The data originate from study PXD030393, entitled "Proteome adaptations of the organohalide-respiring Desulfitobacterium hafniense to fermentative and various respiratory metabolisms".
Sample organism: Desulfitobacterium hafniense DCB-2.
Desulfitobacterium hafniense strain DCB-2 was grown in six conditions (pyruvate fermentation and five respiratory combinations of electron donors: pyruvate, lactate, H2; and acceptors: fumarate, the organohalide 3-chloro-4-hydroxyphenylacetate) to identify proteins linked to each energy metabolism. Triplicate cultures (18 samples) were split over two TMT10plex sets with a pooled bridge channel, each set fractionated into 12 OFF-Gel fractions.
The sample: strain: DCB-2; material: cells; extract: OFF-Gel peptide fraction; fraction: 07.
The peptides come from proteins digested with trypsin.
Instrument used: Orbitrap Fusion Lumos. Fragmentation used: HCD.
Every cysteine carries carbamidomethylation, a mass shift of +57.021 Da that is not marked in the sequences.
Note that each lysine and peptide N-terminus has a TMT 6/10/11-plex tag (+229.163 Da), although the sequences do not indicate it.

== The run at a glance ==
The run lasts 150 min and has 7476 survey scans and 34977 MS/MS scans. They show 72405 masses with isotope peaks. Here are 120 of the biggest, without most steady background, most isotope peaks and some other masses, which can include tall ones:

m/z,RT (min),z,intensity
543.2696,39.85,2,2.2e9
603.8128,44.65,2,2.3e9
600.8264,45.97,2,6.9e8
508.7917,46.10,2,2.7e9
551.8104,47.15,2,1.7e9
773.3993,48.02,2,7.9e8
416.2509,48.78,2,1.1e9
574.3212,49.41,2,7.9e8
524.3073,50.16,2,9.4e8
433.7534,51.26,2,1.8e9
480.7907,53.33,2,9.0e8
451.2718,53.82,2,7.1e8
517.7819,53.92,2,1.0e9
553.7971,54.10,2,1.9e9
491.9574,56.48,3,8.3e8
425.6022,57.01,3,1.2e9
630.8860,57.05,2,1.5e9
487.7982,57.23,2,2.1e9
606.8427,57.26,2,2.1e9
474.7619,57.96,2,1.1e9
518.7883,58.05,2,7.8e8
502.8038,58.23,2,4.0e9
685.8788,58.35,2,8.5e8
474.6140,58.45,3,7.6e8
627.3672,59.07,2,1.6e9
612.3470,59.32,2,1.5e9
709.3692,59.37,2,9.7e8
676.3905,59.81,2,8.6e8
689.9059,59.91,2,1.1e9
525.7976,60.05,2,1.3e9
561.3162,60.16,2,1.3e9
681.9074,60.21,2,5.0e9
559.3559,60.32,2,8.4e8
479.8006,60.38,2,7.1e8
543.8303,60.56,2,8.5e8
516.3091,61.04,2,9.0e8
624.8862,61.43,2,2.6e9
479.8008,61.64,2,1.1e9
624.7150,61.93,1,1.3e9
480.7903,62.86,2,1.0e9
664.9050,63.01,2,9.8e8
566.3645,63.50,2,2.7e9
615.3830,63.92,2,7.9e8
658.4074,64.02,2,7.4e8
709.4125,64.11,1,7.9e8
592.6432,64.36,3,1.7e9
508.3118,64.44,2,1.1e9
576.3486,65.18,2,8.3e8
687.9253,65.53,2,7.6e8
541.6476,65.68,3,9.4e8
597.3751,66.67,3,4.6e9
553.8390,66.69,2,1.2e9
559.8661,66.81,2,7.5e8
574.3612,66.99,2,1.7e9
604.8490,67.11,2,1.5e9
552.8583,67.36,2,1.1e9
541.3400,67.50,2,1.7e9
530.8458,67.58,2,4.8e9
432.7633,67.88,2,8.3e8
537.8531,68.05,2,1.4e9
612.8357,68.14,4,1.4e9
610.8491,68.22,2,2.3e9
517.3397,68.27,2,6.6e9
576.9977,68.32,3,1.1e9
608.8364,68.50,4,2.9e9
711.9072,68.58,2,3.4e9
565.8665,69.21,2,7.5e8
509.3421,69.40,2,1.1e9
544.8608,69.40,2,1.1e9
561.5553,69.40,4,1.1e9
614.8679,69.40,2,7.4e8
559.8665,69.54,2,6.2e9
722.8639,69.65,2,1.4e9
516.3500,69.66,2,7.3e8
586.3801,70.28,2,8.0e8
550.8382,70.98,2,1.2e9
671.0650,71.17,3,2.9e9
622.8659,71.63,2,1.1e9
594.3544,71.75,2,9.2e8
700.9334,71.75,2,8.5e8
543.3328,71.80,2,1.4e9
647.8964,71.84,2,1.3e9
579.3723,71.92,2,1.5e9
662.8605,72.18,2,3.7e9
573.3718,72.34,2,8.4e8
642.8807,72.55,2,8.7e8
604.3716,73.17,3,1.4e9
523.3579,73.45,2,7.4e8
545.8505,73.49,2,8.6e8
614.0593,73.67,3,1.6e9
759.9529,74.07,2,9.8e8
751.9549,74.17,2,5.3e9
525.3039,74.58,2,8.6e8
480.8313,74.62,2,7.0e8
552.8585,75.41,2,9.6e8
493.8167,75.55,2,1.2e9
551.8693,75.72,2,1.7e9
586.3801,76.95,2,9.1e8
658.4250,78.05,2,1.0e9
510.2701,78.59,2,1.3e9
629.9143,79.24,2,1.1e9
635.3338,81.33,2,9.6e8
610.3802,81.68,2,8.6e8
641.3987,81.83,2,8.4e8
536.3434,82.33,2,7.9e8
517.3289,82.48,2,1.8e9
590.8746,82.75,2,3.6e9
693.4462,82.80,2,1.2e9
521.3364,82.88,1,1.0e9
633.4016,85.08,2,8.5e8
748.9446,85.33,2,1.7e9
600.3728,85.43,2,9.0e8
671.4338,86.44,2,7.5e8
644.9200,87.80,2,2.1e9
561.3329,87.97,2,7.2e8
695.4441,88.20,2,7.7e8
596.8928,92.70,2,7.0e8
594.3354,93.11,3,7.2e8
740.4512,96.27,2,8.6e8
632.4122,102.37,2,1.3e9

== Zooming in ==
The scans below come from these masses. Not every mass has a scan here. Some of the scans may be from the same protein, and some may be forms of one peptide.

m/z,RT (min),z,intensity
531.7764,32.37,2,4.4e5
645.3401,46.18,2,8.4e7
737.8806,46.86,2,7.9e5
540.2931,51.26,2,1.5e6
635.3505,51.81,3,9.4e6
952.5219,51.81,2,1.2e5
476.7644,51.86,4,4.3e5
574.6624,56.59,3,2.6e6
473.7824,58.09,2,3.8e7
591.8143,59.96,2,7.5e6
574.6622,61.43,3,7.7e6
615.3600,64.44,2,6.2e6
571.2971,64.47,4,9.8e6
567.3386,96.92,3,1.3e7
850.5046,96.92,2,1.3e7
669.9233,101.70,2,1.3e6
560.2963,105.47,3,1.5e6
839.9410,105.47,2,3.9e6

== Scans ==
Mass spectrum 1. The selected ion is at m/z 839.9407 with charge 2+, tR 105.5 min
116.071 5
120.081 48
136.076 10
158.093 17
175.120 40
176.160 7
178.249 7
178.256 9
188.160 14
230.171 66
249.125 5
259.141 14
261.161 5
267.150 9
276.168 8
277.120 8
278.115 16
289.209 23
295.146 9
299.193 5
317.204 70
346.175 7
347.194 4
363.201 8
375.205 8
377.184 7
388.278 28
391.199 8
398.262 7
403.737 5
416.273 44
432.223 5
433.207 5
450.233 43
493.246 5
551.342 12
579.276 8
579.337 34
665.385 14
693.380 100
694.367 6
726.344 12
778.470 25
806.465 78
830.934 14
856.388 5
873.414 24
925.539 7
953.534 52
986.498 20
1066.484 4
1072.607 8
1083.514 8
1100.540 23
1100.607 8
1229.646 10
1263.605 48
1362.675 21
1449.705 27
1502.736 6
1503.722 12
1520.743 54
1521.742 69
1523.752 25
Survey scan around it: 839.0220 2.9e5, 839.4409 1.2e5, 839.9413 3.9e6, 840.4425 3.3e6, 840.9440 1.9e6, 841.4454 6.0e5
Call: SVYNLFFESSTR
Conf.: 99%
Fragment annotation: immonium F at 120.081; immonium Y at 136.076; y1-NH3 at 158.093; y1 at 175.120; cleaved tag at 230.171; internal FE-CO at 249.125; y2-NH3 at 259.141; internal LF at 261.161; internal FF-CO at 267.150; y2 at 276.168; internal FE at 277.120; internal YN at 278.115; a1 at 289.209; internal FF at 295.146; b1 at 317.204; y3-NH3 at 346.175; y3 at 363.201; internal NLF at 375.205; internal VYN at 377.184; a2 at 388.278; internal YNL at 391.199; b2-H2O at 398.262; b2 at 416.273; y4-H2O at 432.223; y4-NH3 at 433.207; y4 at 450.233; a3 at 551.342; y5 at 579.276; b3 at 579.337; a4 at 665.385; b4 at 693.380; y6 at 726.344; a5 at 778.470; b5 at 806.465; parent-H2O²⁺ at 830.934; y7-NH3 at 856.388; y7 at 873.414; a6 at 925.539; b6 at 953.534; y8 at 986.498; a7 at 1072.607; y9-NH3 at 1083.514; y9 at 1100.540; b7 at 1100.607; b8 at 1229.646; y10 at 1263.605; y11 at 1362.675

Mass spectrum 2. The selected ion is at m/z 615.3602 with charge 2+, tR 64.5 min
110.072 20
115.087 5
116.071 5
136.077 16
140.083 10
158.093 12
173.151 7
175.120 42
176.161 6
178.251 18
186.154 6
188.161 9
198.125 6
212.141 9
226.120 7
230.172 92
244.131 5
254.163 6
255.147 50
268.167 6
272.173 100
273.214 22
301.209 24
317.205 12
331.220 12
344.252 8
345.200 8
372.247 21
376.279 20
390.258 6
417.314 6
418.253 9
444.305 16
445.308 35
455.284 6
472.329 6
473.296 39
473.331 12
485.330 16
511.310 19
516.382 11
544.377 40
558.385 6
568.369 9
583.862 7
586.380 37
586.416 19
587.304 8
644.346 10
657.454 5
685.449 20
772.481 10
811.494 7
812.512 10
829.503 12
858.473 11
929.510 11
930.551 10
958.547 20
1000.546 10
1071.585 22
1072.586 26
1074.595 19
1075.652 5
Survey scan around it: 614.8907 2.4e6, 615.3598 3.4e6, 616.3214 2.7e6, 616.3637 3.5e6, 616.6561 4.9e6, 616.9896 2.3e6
Call: AATLVSGEPR
Conf.: 99%
Fragment annotation: y1-NH3 at 158.093; y1 at 175.120; internal VSG-H2O at 226.120; cleaved tag at 230.172; internal VSG at 244.131; y2-H2O at 254.163; y2-NH3 at 255.147; y2 at 272.173; a1 at 273.214; b1 at 301.209; a2 at 344.252; b2 at 372.247; b3-H2O at 455.284; b3 at 473.296; a4 at 558.385; b4-H2O at 568.369; b4 at 586.380; y6 at 644.346; a5 at 657.454; b5 at 685.449; b6 at 772.481; b7-H2O at 811.494; b7 at 829.503; y8 at 858.473; y9 at 929.510; a8 at 930.551; b8 at 958.547

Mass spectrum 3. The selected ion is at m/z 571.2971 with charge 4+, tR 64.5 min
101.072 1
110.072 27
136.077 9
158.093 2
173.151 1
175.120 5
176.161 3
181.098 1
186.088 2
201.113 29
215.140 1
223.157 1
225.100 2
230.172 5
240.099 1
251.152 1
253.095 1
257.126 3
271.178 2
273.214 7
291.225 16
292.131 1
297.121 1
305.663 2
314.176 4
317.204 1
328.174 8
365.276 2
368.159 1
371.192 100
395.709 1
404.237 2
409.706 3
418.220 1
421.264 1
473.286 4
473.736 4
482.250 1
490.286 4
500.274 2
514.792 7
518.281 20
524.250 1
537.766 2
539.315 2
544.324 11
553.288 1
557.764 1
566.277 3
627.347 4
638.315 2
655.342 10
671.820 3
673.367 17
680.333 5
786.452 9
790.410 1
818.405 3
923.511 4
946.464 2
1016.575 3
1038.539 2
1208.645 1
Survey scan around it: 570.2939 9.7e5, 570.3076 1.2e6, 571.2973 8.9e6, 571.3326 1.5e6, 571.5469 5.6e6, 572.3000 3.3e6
Call: SSNHYQQGLDHLEAGQLR
Conf.: 99%
Fragment annotation: immonium Q at 101.072; immonium H at 110.072; immonium Y at 136.077; y1-NH3 at 158.093; y1 at 175.120; internal QG at 186.088; internal HL-CO at 223.157; internal DH-CO at 225.100; cleaved tag at 230.172; internal HL at 251.152; internal DH at 253.095; internal QQ at 257.126; y2-NH3 at 271.178; internal YQ at 292.131; b1 at 317.204; b4²⁺ at 328.174; internal LEAG at 371.192; b2 at 404.237; b5²⁺ at 409.706; y4 at 473.286; b6²⁺ at 473.736; a3 at 490.286; b3-H2O at 500.274; b3 at 518.281; b7²⁺ at 537.766; y5 at 544.324; b8-NH3²⁺ at 557.764; b8²⁺ at 566.277; a4 at 627.347; b4-NH3 at 638.315; b4 at 655.342; b10-NH3²⁺ at 671.820; y6 at 673.367; b10²⁺ at 680.333; y7 at 786.452; a5 at 790.410; b5 at 818.405; y8 at 923.511; b6 at 946.464; y9 at 1038.539; y11 at 1208.645

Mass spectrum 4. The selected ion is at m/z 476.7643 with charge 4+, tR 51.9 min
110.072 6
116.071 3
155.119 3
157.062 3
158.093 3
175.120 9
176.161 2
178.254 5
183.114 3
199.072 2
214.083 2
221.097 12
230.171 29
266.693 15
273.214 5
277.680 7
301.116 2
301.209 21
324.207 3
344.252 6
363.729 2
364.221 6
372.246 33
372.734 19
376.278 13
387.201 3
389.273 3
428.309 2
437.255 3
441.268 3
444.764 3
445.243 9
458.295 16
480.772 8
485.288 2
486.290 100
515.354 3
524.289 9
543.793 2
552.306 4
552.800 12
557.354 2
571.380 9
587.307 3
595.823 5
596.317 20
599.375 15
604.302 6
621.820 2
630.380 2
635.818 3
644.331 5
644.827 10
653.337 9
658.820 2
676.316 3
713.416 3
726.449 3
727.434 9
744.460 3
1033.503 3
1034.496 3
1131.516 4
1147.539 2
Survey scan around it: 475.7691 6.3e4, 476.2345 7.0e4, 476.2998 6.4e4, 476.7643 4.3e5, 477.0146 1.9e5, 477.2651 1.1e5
Call: AANINSGSSEPN[Deamidated]RK
Conf.: 99%
Fragment annotation: cleaved tag at 230.171; y2²⁺ at 266.693; a1 at 273.214; b1 at 301.209; y3²⁺ at 324.207; a2 at 344.252; y4-NH3²⁺ at 364.221; b2 at 372.246; y4²⁺ at 372.734; y1 at 376.278; y5²⁺ at 437.255; a3 at 458.295; y6²⁺ at 480.772; b3 at 486.290; y2-NH3 at 515.354; y7²⁺ at 524.289; y8-H2O²⁺ at 543.793; y8²⁺ at 552.800; a4 at 571.380; y9-H2O²⁺ at 587.307; y9²⁺ at 596.317; b4 at 599.375; y3-NH3 at 630.380; y10-H2O²⁺ at 644.331; y10-NH3²⁺ at 644.827; y10²⁺ at 653.337; b5 at 713.416; y4-H2O at 726.449; y4-NH3 at 727.434; y4 at 744.460

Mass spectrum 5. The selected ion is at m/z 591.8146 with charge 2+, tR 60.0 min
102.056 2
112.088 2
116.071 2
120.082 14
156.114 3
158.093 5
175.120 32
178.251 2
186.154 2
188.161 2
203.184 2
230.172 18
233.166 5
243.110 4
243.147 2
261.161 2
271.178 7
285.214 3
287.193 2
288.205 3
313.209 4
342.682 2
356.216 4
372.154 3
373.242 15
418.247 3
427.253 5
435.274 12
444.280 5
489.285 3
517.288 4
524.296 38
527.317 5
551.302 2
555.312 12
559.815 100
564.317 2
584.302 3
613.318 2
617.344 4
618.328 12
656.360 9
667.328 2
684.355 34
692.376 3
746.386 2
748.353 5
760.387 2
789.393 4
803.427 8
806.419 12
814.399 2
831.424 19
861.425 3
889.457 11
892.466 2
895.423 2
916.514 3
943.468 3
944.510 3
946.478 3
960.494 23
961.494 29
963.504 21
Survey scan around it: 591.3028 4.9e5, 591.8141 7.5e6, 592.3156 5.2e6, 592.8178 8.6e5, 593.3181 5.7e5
Call: M[Oxidation]NQEFIR
Conf.: 99%
Fragment annotation: immonium E at 102.056; immonium R-NH3 at 112.088; immonium F at 120.082; y1-NH3 at 158.093; y1 at 175.120; cleaved tag at 230.172; y2-NH3 at 271.178; y2 at 288.205; y3-NH3 at 418.247; b2-CH4SO at 427.253; y3 at 435.274; b3-CH4SO at 555.312; parent-CH4SO²⁺ at 559.815; y4 at 564.317; b4-CH4SO at 684.355; y5 at 692.376; b4 at 748.353; y6-NH3 at 789.393; y6 at 806.419; b5-CH4SO at 831.424; b5 at 895.423; b6-CH4SO at 944.510

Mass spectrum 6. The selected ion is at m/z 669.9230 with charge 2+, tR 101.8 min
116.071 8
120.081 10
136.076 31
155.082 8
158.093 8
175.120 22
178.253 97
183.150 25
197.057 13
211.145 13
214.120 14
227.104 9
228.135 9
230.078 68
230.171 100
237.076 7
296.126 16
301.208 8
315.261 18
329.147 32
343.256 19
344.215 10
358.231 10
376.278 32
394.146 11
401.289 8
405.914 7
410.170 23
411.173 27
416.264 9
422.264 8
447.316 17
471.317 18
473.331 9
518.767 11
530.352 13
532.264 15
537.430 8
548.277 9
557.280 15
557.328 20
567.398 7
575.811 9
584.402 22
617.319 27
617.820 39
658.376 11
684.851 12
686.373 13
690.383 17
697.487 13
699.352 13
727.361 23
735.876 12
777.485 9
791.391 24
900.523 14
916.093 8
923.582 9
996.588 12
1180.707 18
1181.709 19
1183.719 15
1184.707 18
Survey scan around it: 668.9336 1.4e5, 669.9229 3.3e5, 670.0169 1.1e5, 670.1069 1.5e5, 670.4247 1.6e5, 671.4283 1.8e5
Call: LQLLPELQR
Conf.: 90%
Fragment annotation: y1-NH3 at 158.093; y1 at 175.120; cleaved tag at 230.171; a1 at 315.261; b1 at 343.256; y3 at 416.264; b2 at 471.317; b3 at 584.402; b4 at 697.487; b6 at 923.582; y8 at 996.588

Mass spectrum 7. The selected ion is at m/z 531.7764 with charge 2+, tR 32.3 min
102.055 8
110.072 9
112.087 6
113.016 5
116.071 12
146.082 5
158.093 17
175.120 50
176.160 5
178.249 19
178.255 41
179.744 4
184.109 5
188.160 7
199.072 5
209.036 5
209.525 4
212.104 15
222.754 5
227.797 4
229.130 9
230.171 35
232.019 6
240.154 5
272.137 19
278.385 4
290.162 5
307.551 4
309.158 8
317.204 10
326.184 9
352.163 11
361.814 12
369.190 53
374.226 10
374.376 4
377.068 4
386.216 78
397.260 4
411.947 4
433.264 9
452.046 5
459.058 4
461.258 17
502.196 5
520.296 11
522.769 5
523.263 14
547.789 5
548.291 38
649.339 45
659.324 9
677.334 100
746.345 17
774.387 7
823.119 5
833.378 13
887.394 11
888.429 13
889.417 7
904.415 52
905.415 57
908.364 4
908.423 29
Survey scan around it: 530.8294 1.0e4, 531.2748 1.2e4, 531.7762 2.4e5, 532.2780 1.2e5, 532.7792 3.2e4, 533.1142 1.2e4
Call: SGSSEPNR
Conf.: 99%
Fragment annotation: immonium E at 102.055; immonium R-NH3 at 112.087; y1-NH3 at 158.093; y1 at 175.120; internal PN-CO at 184.109; internal PN at 212.104; cleaved tag at 230.171; y2-NH3 at 272.137; b1 at 317.204; y3-NH3 at 369.190; b2 at 374.226; y3 at 386.216; a3 at 433.264; b3 at 461.258; a4 at 520.296; parent-H2O²⁺ at 522.769; parent-NH3²⁺ at 523.263; b4 at 548.291; a5 at 649.339; b5-H2O at 659.324; b5 at 677.334; y7 at 746.345; b6 at 774.387; b7 at 888.429

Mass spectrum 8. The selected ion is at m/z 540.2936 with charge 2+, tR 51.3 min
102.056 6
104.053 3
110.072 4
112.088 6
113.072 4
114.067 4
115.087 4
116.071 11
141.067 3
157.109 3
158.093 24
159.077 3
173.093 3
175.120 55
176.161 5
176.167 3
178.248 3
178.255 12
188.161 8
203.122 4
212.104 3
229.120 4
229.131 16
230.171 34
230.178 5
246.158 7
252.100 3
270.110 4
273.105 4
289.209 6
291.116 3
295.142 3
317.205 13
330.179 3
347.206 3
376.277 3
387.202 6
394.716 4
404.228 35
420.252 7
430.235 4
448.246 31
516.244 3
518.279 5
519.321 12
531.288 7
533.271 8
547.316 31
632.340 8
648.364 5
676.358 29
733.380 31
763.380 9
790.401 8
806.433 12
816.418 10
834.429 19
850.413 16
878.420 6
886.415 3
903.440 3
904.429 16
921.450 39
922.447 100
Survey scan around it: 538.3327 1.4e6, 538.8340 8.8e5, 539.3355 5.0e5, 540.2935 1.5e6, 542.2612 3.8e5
Call: SMVEGTAR
Conf.: 99%
Fragment annotation: immonium E at 102.056; immonium M at 104.053; immonium R-NH3 at 112.088; internal GT-H2O at 141.067; y1-H2O at 157.109; y1-NH3 at 158.093; internal GT at 159.077; internal TA at 173.093; y1 at 175.120; internal VE at 229.120; y2-NH3 at 229.131; cleaved tag at 230.171; y2 at 246.158; a1 at 289.209; b1 at 317.205; y3-NH3 at 330.179; y3 at 347.206; y4-NH3 at 387.202; y4 at 404.228; a2 at 420.252; b2-H2O at 430.235; b2 at 448.246; y5-NH3 at 516.244; a3 at 519.321; parent-H2O²⁺ at 531.288; y5 at 533.271; b3 at 547.316; y6 at 632.340; a4 at 648.364; b4 at 676.358; b5 at 733.380; y7 at 763.380; a6 at 806.433; b6-H2O at 816.418; b6 at 834.429

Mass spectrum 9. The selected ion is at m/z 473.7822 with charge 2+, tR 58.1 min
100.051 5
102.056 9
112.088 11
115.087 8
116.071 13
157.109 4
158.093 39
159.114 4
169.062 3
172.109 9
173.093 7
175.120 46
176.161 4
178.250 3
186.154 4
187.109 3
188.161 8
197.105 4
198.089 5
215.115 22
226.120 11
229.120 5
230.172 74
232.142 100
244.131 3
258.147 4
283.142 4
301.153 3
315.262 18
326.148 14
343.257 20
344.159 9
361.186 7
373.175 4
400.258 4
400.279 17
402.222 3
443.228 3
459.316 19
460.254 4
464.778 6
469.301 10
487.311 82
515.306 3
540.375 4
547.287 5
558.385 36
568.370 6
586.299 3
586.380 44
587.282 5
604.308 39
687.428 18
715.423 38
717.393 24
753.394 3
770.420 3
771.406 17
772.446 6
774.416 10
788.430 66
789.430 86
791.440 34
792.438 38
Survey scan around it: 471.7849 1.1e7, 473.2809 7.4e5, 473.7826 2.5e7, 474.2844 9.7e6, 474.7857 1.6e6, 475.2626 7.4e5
Call: LGSVEGR
Conf.: 99%
Fragment annotation: immonium E at 102.056; immonium R-NH3 at 112.088; y1-H2O at 157.109; y1-NH3 at 158.093; internal SV-CO at 159.114; y1 at 175.120; internal SV at 187.109; y2-NH3 at 215.115; internal GSV-H2O at 226.120; internal VE at 229.120; cleaved tag at 230.172; y2 at 232.142; internal GSV at 244.131; a1 at 315.262; b1 at 343.257; y3-NH3 at 344.159; y3 at 361.186; internal GSVE at 373.175; b2 at 400.279; y4-NH3 at 443.228; a3 at 459.316; y4 at 460.254; parent-H2O²⁺ at 464.778; b3-H2O at 469.301; b3 at 487.311; y5 at 547.287; a4 at 558.385; b4-H2O at 568.370; y6-H2O at 586.299; b4 at 586.380; y6-NH3 at 587.282; y6 at 604.308; a5 at 687.428; b5 at 715.423; b6 at 772.446

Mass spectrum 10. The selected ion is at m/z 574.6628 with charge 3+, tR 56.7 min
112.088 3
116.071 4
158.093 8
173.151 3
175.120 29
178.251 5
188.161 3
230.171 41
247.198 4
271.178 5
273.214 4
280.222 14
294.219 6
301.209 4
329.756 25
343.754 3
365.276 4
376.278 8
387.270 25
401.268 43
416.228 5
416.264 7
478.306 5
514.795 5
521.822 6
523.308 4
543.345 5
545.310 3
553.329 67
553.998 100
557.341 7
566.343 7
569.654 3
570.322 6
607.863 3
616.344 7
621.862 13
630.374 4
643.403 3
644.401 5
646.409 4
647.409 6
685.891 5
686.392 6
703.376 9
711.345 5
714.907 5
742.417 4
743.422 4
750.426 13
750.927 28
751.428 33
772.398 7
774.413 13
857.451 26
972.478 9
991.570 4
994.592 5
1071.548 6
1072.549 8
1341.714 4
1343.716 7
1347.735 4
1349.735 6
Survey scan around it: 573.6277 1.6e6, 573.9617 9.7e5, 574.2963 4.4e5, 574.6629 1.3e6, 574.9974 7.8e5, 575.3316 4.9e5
Call: KVDM[Oxidation]ASAEQIR
Conf.: 99%
Fragment annotation: immonium R-NH3 at 112.088; y1-NH3 at 158.093; y1 at 175.120; cleaved tag at 230.171; y2-NH3 at 271.178; b1²⁺ at 294.219; b2²⁺ at 343.754; b3²⁺ at 401.268; y3 at 416.264; y4 at 545.310; parent-CH4SO³⁺ at 553.329; y5 at 616.344; y6 at 703.376; y7 at 774.413; y8-CH4SO at 857.451; y9-CH4SO at 972.478; y10-CH4SO at 1071.548; y10-CH4SO isotope at 1072.549

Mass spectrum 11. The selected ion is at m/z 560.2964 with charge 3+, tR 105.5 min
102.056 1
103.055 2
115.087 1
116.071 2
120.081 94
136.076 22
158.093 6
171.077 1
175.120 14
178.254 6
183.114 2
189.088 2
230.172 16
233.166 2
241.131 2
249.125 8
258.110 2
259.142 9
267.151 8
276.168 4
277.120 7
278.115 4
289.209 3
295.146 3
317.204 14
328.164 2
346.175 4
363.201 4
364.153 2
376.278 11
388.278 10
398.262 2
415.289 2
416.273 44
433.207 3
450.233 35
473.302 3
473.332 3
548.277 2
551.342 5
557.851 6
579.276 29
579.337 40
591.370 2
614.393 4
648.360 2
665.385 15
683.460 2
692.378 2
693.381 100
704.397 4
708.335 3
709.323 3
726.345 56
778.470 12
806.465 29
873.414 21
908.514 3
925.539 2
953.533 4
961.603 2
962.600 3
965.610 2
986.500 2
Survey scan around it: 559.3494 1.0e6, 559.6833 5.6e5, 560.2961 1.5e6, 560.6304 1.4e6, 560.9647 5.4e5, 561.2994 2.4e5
The same neutral mass as scan 1, at another charge and at about the same time. Shared peaks include scan 1's y1, y2, y3, y4, y5, y6, y7 and y8.
Call: SVYNLFFESSTR
Conf.: 99%
Fragment annotation: immonium E at 102.056; immonium F at 120.081; immonium Y at 136.076; y1-NH3 at 158.093; internal ST-H2O at 171.077; y1 at 175.120; internal ST at 189.088; cleaved tag at 230.172; internal FE-CO at 249.125; y2-NH3 at 259.142; internal FF-CO at 267.151; y2 at 276.168; internal FE at 277.120; internal YN at 278.115; a1 at 289.209; internal FF at 295.146; b1 at 317.204; y3-NH3 at 346.175; y3 at 363.201; internal FES at 364.153; a2 at 388.278; b2-H2O at 398.262; b2 at 416.273; y4-NH3 at 433.207; y4 at 450.233; a3 at 551.342; y5 at 579.276; b3 at 579.337; a4 at 665.385; b4 at 693.381; y6-H2O at 708.335; y6-NH3 at 709.323; y6 at 726.345; a5 at 778.470; b5 at 806.465; y7 at 873.414; a6 at 925.539; b6 at 953.533; y8 at 986.500

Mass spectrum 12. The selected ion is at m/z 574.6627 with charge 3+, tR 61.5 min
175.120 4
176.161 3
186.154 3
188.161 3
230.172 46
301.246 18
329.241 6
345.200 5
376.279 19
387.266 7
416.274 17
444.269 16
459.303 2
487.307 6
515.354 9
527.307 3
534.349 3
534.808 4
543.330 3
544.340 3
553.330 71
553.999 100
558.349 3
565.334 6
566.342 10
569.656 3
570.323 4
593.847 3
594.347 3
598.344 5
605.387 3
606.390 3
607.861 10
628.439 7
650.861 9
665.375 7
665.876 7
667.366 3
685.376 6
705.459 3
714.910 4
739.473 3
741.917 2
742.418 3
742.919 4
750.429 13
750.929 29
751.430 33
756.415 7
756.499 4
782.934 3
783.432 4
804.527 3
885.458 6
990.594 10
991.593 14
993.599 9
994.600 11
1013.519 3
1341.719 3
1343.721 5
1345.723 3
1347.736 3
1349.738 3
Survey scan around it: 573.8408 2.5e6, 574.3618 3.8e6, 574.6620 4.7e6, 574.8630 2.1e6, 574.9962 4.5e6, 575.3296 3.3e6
Call: VDM[Oxidation]ASAEQIRK
Conf.: 99%
Fragment annotation: cleaved tag at 230.172; a1 at 301.246; b1 at 329.241; y1 at 376.279; y4²⁺ at 387.266; a2 at 416.274; b2 at 444.269; y6²⁺ at 487.307; y2-NH3 at 515.354; b3-CH4SO at 527.307; parent-CH4SO³⁺ at 553.330; y8²⁺ at 566.342; b4-CH4SO at 598.344; y3-NH3 at 628.439; b5-CH4SO at 685.376; b6-CH4SO at 756.415; y4-NH3 at 756.499; b7-CH4SO at 885.458; b8-CH4SO at 1013.519

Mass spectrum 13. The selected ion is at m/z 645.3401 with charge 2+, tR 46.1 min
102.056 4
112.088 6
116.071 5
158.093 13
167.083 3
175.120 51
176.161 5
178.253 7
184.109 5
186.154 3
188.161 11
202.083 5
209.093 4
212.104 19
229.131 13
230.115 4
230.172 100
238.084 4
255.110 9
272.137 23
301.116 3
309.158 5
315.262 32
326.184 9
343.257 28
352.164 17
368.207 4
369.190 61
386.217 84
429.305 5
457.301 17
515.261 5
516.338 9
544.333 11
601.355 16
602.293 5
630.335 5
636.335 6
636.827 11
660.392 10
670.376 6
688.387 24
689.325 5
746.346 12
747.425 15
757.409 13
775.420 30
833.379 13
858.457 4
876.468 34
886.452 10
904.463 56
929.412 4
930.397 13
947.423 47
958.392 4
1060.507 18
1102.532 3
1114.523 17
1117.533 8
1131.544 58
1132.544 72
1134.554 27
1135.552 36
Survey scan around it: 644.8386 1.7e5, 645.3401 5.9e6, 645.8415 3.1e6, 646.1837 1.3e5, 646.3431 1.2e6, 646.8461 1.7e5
Compared with scan 7, the neutral mass is about 227.13 Da heavier. Recurring here: scan 7's y1, y3 and y7. Moved by the same mass: scan 7's b1 to 544.333 (b3 here), b2 to 601.355 (b4 here), b3 to 688.387 (b5 here), b4 to 775.420 (b6 here), b5 to 904.463 (b7 here).
Call: INSGSSEPNR
Conf.: 99%
Fragment annotation: immonium E at 102.056; immonium R-NH3 at 112.088; y1-NH3 at 158.093; y1 at 175.120; internal PN-CO at 184.109; internal NS at 202.083; internal PN at 212.104; cleaved tag at 230.172; y2-NH3 at 272.137; a1 at 315.262; b1 at 343.257; y3-H2O at 368.207; y3-NH3 at 369.190; y3 at 386.217; a2 at 429.305; b2 at 457.301; y4 at 515.261; a3 at 516.338; b3 at 544.333; b4 at 601.355; y5 at 602.293; parent-H2O²⁺ at 636.335; parent-NH3²⁺ at 636.827; a5 at 660.392; b5-H2O at 670.376; b5 at 688.387; y6 at 689.325; y7 at 746.346; a6 at 747.425; b6-H2O at 757.409; b6 at 775.420; y8 at 833.379; a7 at 876.468; b7-H2O at 886.452; b7 at 904.463; y9-H2O at 929.412; y9-NH3 at 930.397; y9 at 947.423

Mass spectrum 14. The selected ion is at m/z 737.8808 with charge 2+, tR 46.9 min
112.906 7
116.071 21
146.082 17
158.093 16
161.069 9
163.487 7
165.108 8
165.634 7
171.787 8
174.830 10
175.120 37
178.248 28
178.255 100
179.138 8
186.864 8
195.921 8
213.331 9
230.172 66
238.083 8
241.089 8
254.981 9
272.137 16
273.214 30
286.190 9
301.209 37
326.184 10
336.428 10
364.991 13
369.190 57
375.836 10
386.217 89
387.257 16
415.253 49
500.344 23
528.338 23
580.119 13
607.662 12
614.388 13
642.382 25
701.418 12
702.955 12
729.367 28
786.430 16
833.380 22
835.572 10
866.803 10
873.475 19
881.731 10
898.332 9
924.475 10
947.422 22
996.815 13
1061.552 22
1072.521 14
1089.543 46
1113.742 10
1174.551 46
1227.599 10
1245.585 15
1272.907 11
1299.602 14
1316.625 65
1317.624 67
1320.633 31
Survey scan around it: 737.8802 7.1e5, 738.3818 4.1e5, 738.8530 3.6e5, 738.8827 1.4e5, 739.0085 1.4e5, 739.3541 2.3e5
Compared with scan 13, this peptide measures about 185.08 Da heavier. Recurring here: that scan's y1, y3, y8 and y9. Moved by the same mass: scan 13's b1 to 528.338 (b3 here), b2 to 642.382 (b4 here), b4 to 786.430 (b6 here), b5 to 873.475 (b7 here), b7 to 1089.543 (b9 here).
Call: ANINSGSSEPNR
Conf.: 99%
Fragment annotation: y1-NH3 at 158.093; y1 at 175.120; cleaved tag at 230.172; y2-NH3 at 272.137; a1 at 273.214; b1 at 301.209; y3-NH3 at 369.190; y3 at 386.217; a2 at 387.257; b2 at 415.253; a3 at 500.344; b3 at 528.338; a4 at 614.388; b4 at 642.382; parent-NH3²⁺ at 729.367; b6 at 786.430; y8 at 833.380; b7 at 873.475; y9 at 947.422; a9 at 1061.552; b9-NH3 at 1072.521; b9 at 1089.543; y11 at 1174.551

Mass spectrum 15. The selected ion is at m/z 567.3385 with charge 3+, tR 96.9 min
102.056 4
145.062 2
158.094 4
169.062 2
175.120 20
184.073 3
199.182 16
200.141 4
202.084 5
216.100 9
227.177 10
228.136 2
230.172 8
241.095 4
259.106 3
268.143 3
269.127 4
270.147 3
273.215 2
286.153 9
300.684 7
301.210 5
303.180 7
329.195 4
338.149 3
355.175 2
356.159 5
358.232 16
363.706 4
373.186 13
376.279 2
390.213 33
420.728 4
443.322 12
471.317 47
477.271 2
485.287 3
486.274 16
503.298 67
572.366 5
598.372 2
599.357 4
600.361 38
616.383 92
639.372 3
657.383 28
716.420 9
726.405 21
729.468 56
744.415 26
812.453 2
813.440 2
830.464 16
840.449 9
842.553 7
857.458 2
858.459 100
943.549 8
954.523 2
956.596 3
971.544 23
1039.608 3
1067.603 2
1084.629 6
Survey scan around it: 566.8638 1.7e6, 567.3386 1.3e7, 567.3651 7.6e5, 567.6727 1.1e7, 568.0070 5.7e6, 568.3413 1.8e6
Call: AGIEGSNLLILSQR
Conf.: 99%
Fragment annotation: immonium E at 102.056; internal GS at 145.062; y1-NH3 at 158.094; y1 at 175.120; internal SN-H2O at 184.073; internal LL-CO at 199.182; internal NL-CO at 200.141; internal SN at 202.084; internal SQ at 216.100; internal LL at 227.177; internal NL at 228.136; cleaved tag at 230.172; internal GSN-H2O at 241.095; internal GSN at 259.106; a1 at 273.215; y2-NH3 at 286.153; b1 at 301.210; y2 at 303.180; b2 at 358.232; y3-NH3 at 373.186; y3 at 390.213; a3 at 443.322; b3 at 471.317; y4-H2O at 485.287; y4-NH3 at 486.274; y4 at 503.298; a4 at 572.366; y5-H2O at 598.372; y5-NH3 at 599.357; b4 at 600.361; y5 at 616.383; b5-H2O at 639.372; b5 at 657.383; a6 at 716.420; b6-H2O at 726.405; y6 at 729.468; b6 at 744.415; a7 at 830.464; b7-H2O at 840.449; y7 at 842.553; b7 at 858.459; a8 at 943.549; b8-NH3 at 954.523; y8 at 956.596; b8 at 971.544; b9-NH3 at 1067.603; b9 at 1084.629

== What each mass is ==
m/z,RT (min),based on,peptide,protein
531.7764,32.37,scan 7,SGSSEPNR,rplK
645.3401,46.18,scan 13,INSGSSEPNR,rplK
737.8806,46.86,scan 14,ANINSGSSEPNR,rplK
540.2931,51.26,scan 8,SMVEGTAR,rplK
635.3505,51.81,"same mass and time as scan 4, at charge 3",AANINSGSSEPN[Deamidated]RK,rplK
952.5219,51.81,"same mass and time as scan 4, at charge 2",AANINSGSSEPN[Deamidated]RK,rplK
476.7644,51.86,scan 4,AANINSGSSEPN[Deamidated]RK,rplK
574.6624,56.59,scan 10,KVDM[Oxidation]ASAEQIR,"CheC, inhibitor of MCP methylation / FliN fusion protein (B8FTQ8)"
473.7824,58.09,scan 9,LGSVEGR,pyrB
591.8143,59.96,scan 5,M[Oxidation]NQEFIR,"Transcriptional regulator, Crp/Fnr family (B8G033)"
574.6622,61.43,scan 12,VDM[Oxidation]ASAEQIRK,"CheC, inhibitor of MCP methylation / FliN fusion protein (B8FTQ8)"
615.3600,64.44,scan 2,AATLVSGEPR,tilS
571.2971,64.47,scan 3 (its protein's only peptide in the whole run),SSNHYQQGLDHLEAGQLR,TPR repeat-containing protein (B8G0J9) (rests on one peptide)
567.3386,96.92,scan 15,AGIEGSNLLILSQR,"CheC, inhibitor of MCP methylation / FliN fusion protein (B8FTQ8)"
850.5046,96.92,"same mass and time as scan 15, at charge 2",AGIEGSNLLILSQR,"CheC, inhibitor of MCP methylation / FliN fusion protein (B8FTQ8)"
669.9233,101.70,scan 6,LQLLPELQR,tilS
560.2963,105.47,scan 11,SVYNLFFESSTR,pyrB
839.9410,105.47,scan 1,SVYNLFFESSTR,pyrB

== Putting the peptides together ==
- Scans 1, 9 and 11: 2 peptides of Aspartate carbamoyltransferase catalytic subunit (pyrB, B8FT13). These scans cover residues 47-58 and 151-157 of its 312 residues.
- Scans 2 and 6: 2 peptides of tRNA(Ile)-lysidine synthase (tilS, B8FZC9). These scans cover residues 201-209 and 274-283 of its 472 residues.
- Scans 4, 7, 8, 13 and 14: 5 peptides of Large ribosomal subunit protein uL11 (rplK, B8G1V0). These scans cover residues 82-95 and 126-133 of its 142 residues.
- Scans 10, 12 and 15: 3 peptides of CheC, inhibitor of MCP methylation / FliN fusion protein (Dhaf_4142, B8FTQ8). These scans cover residues 70-81 and 96-109 of its 417 residues.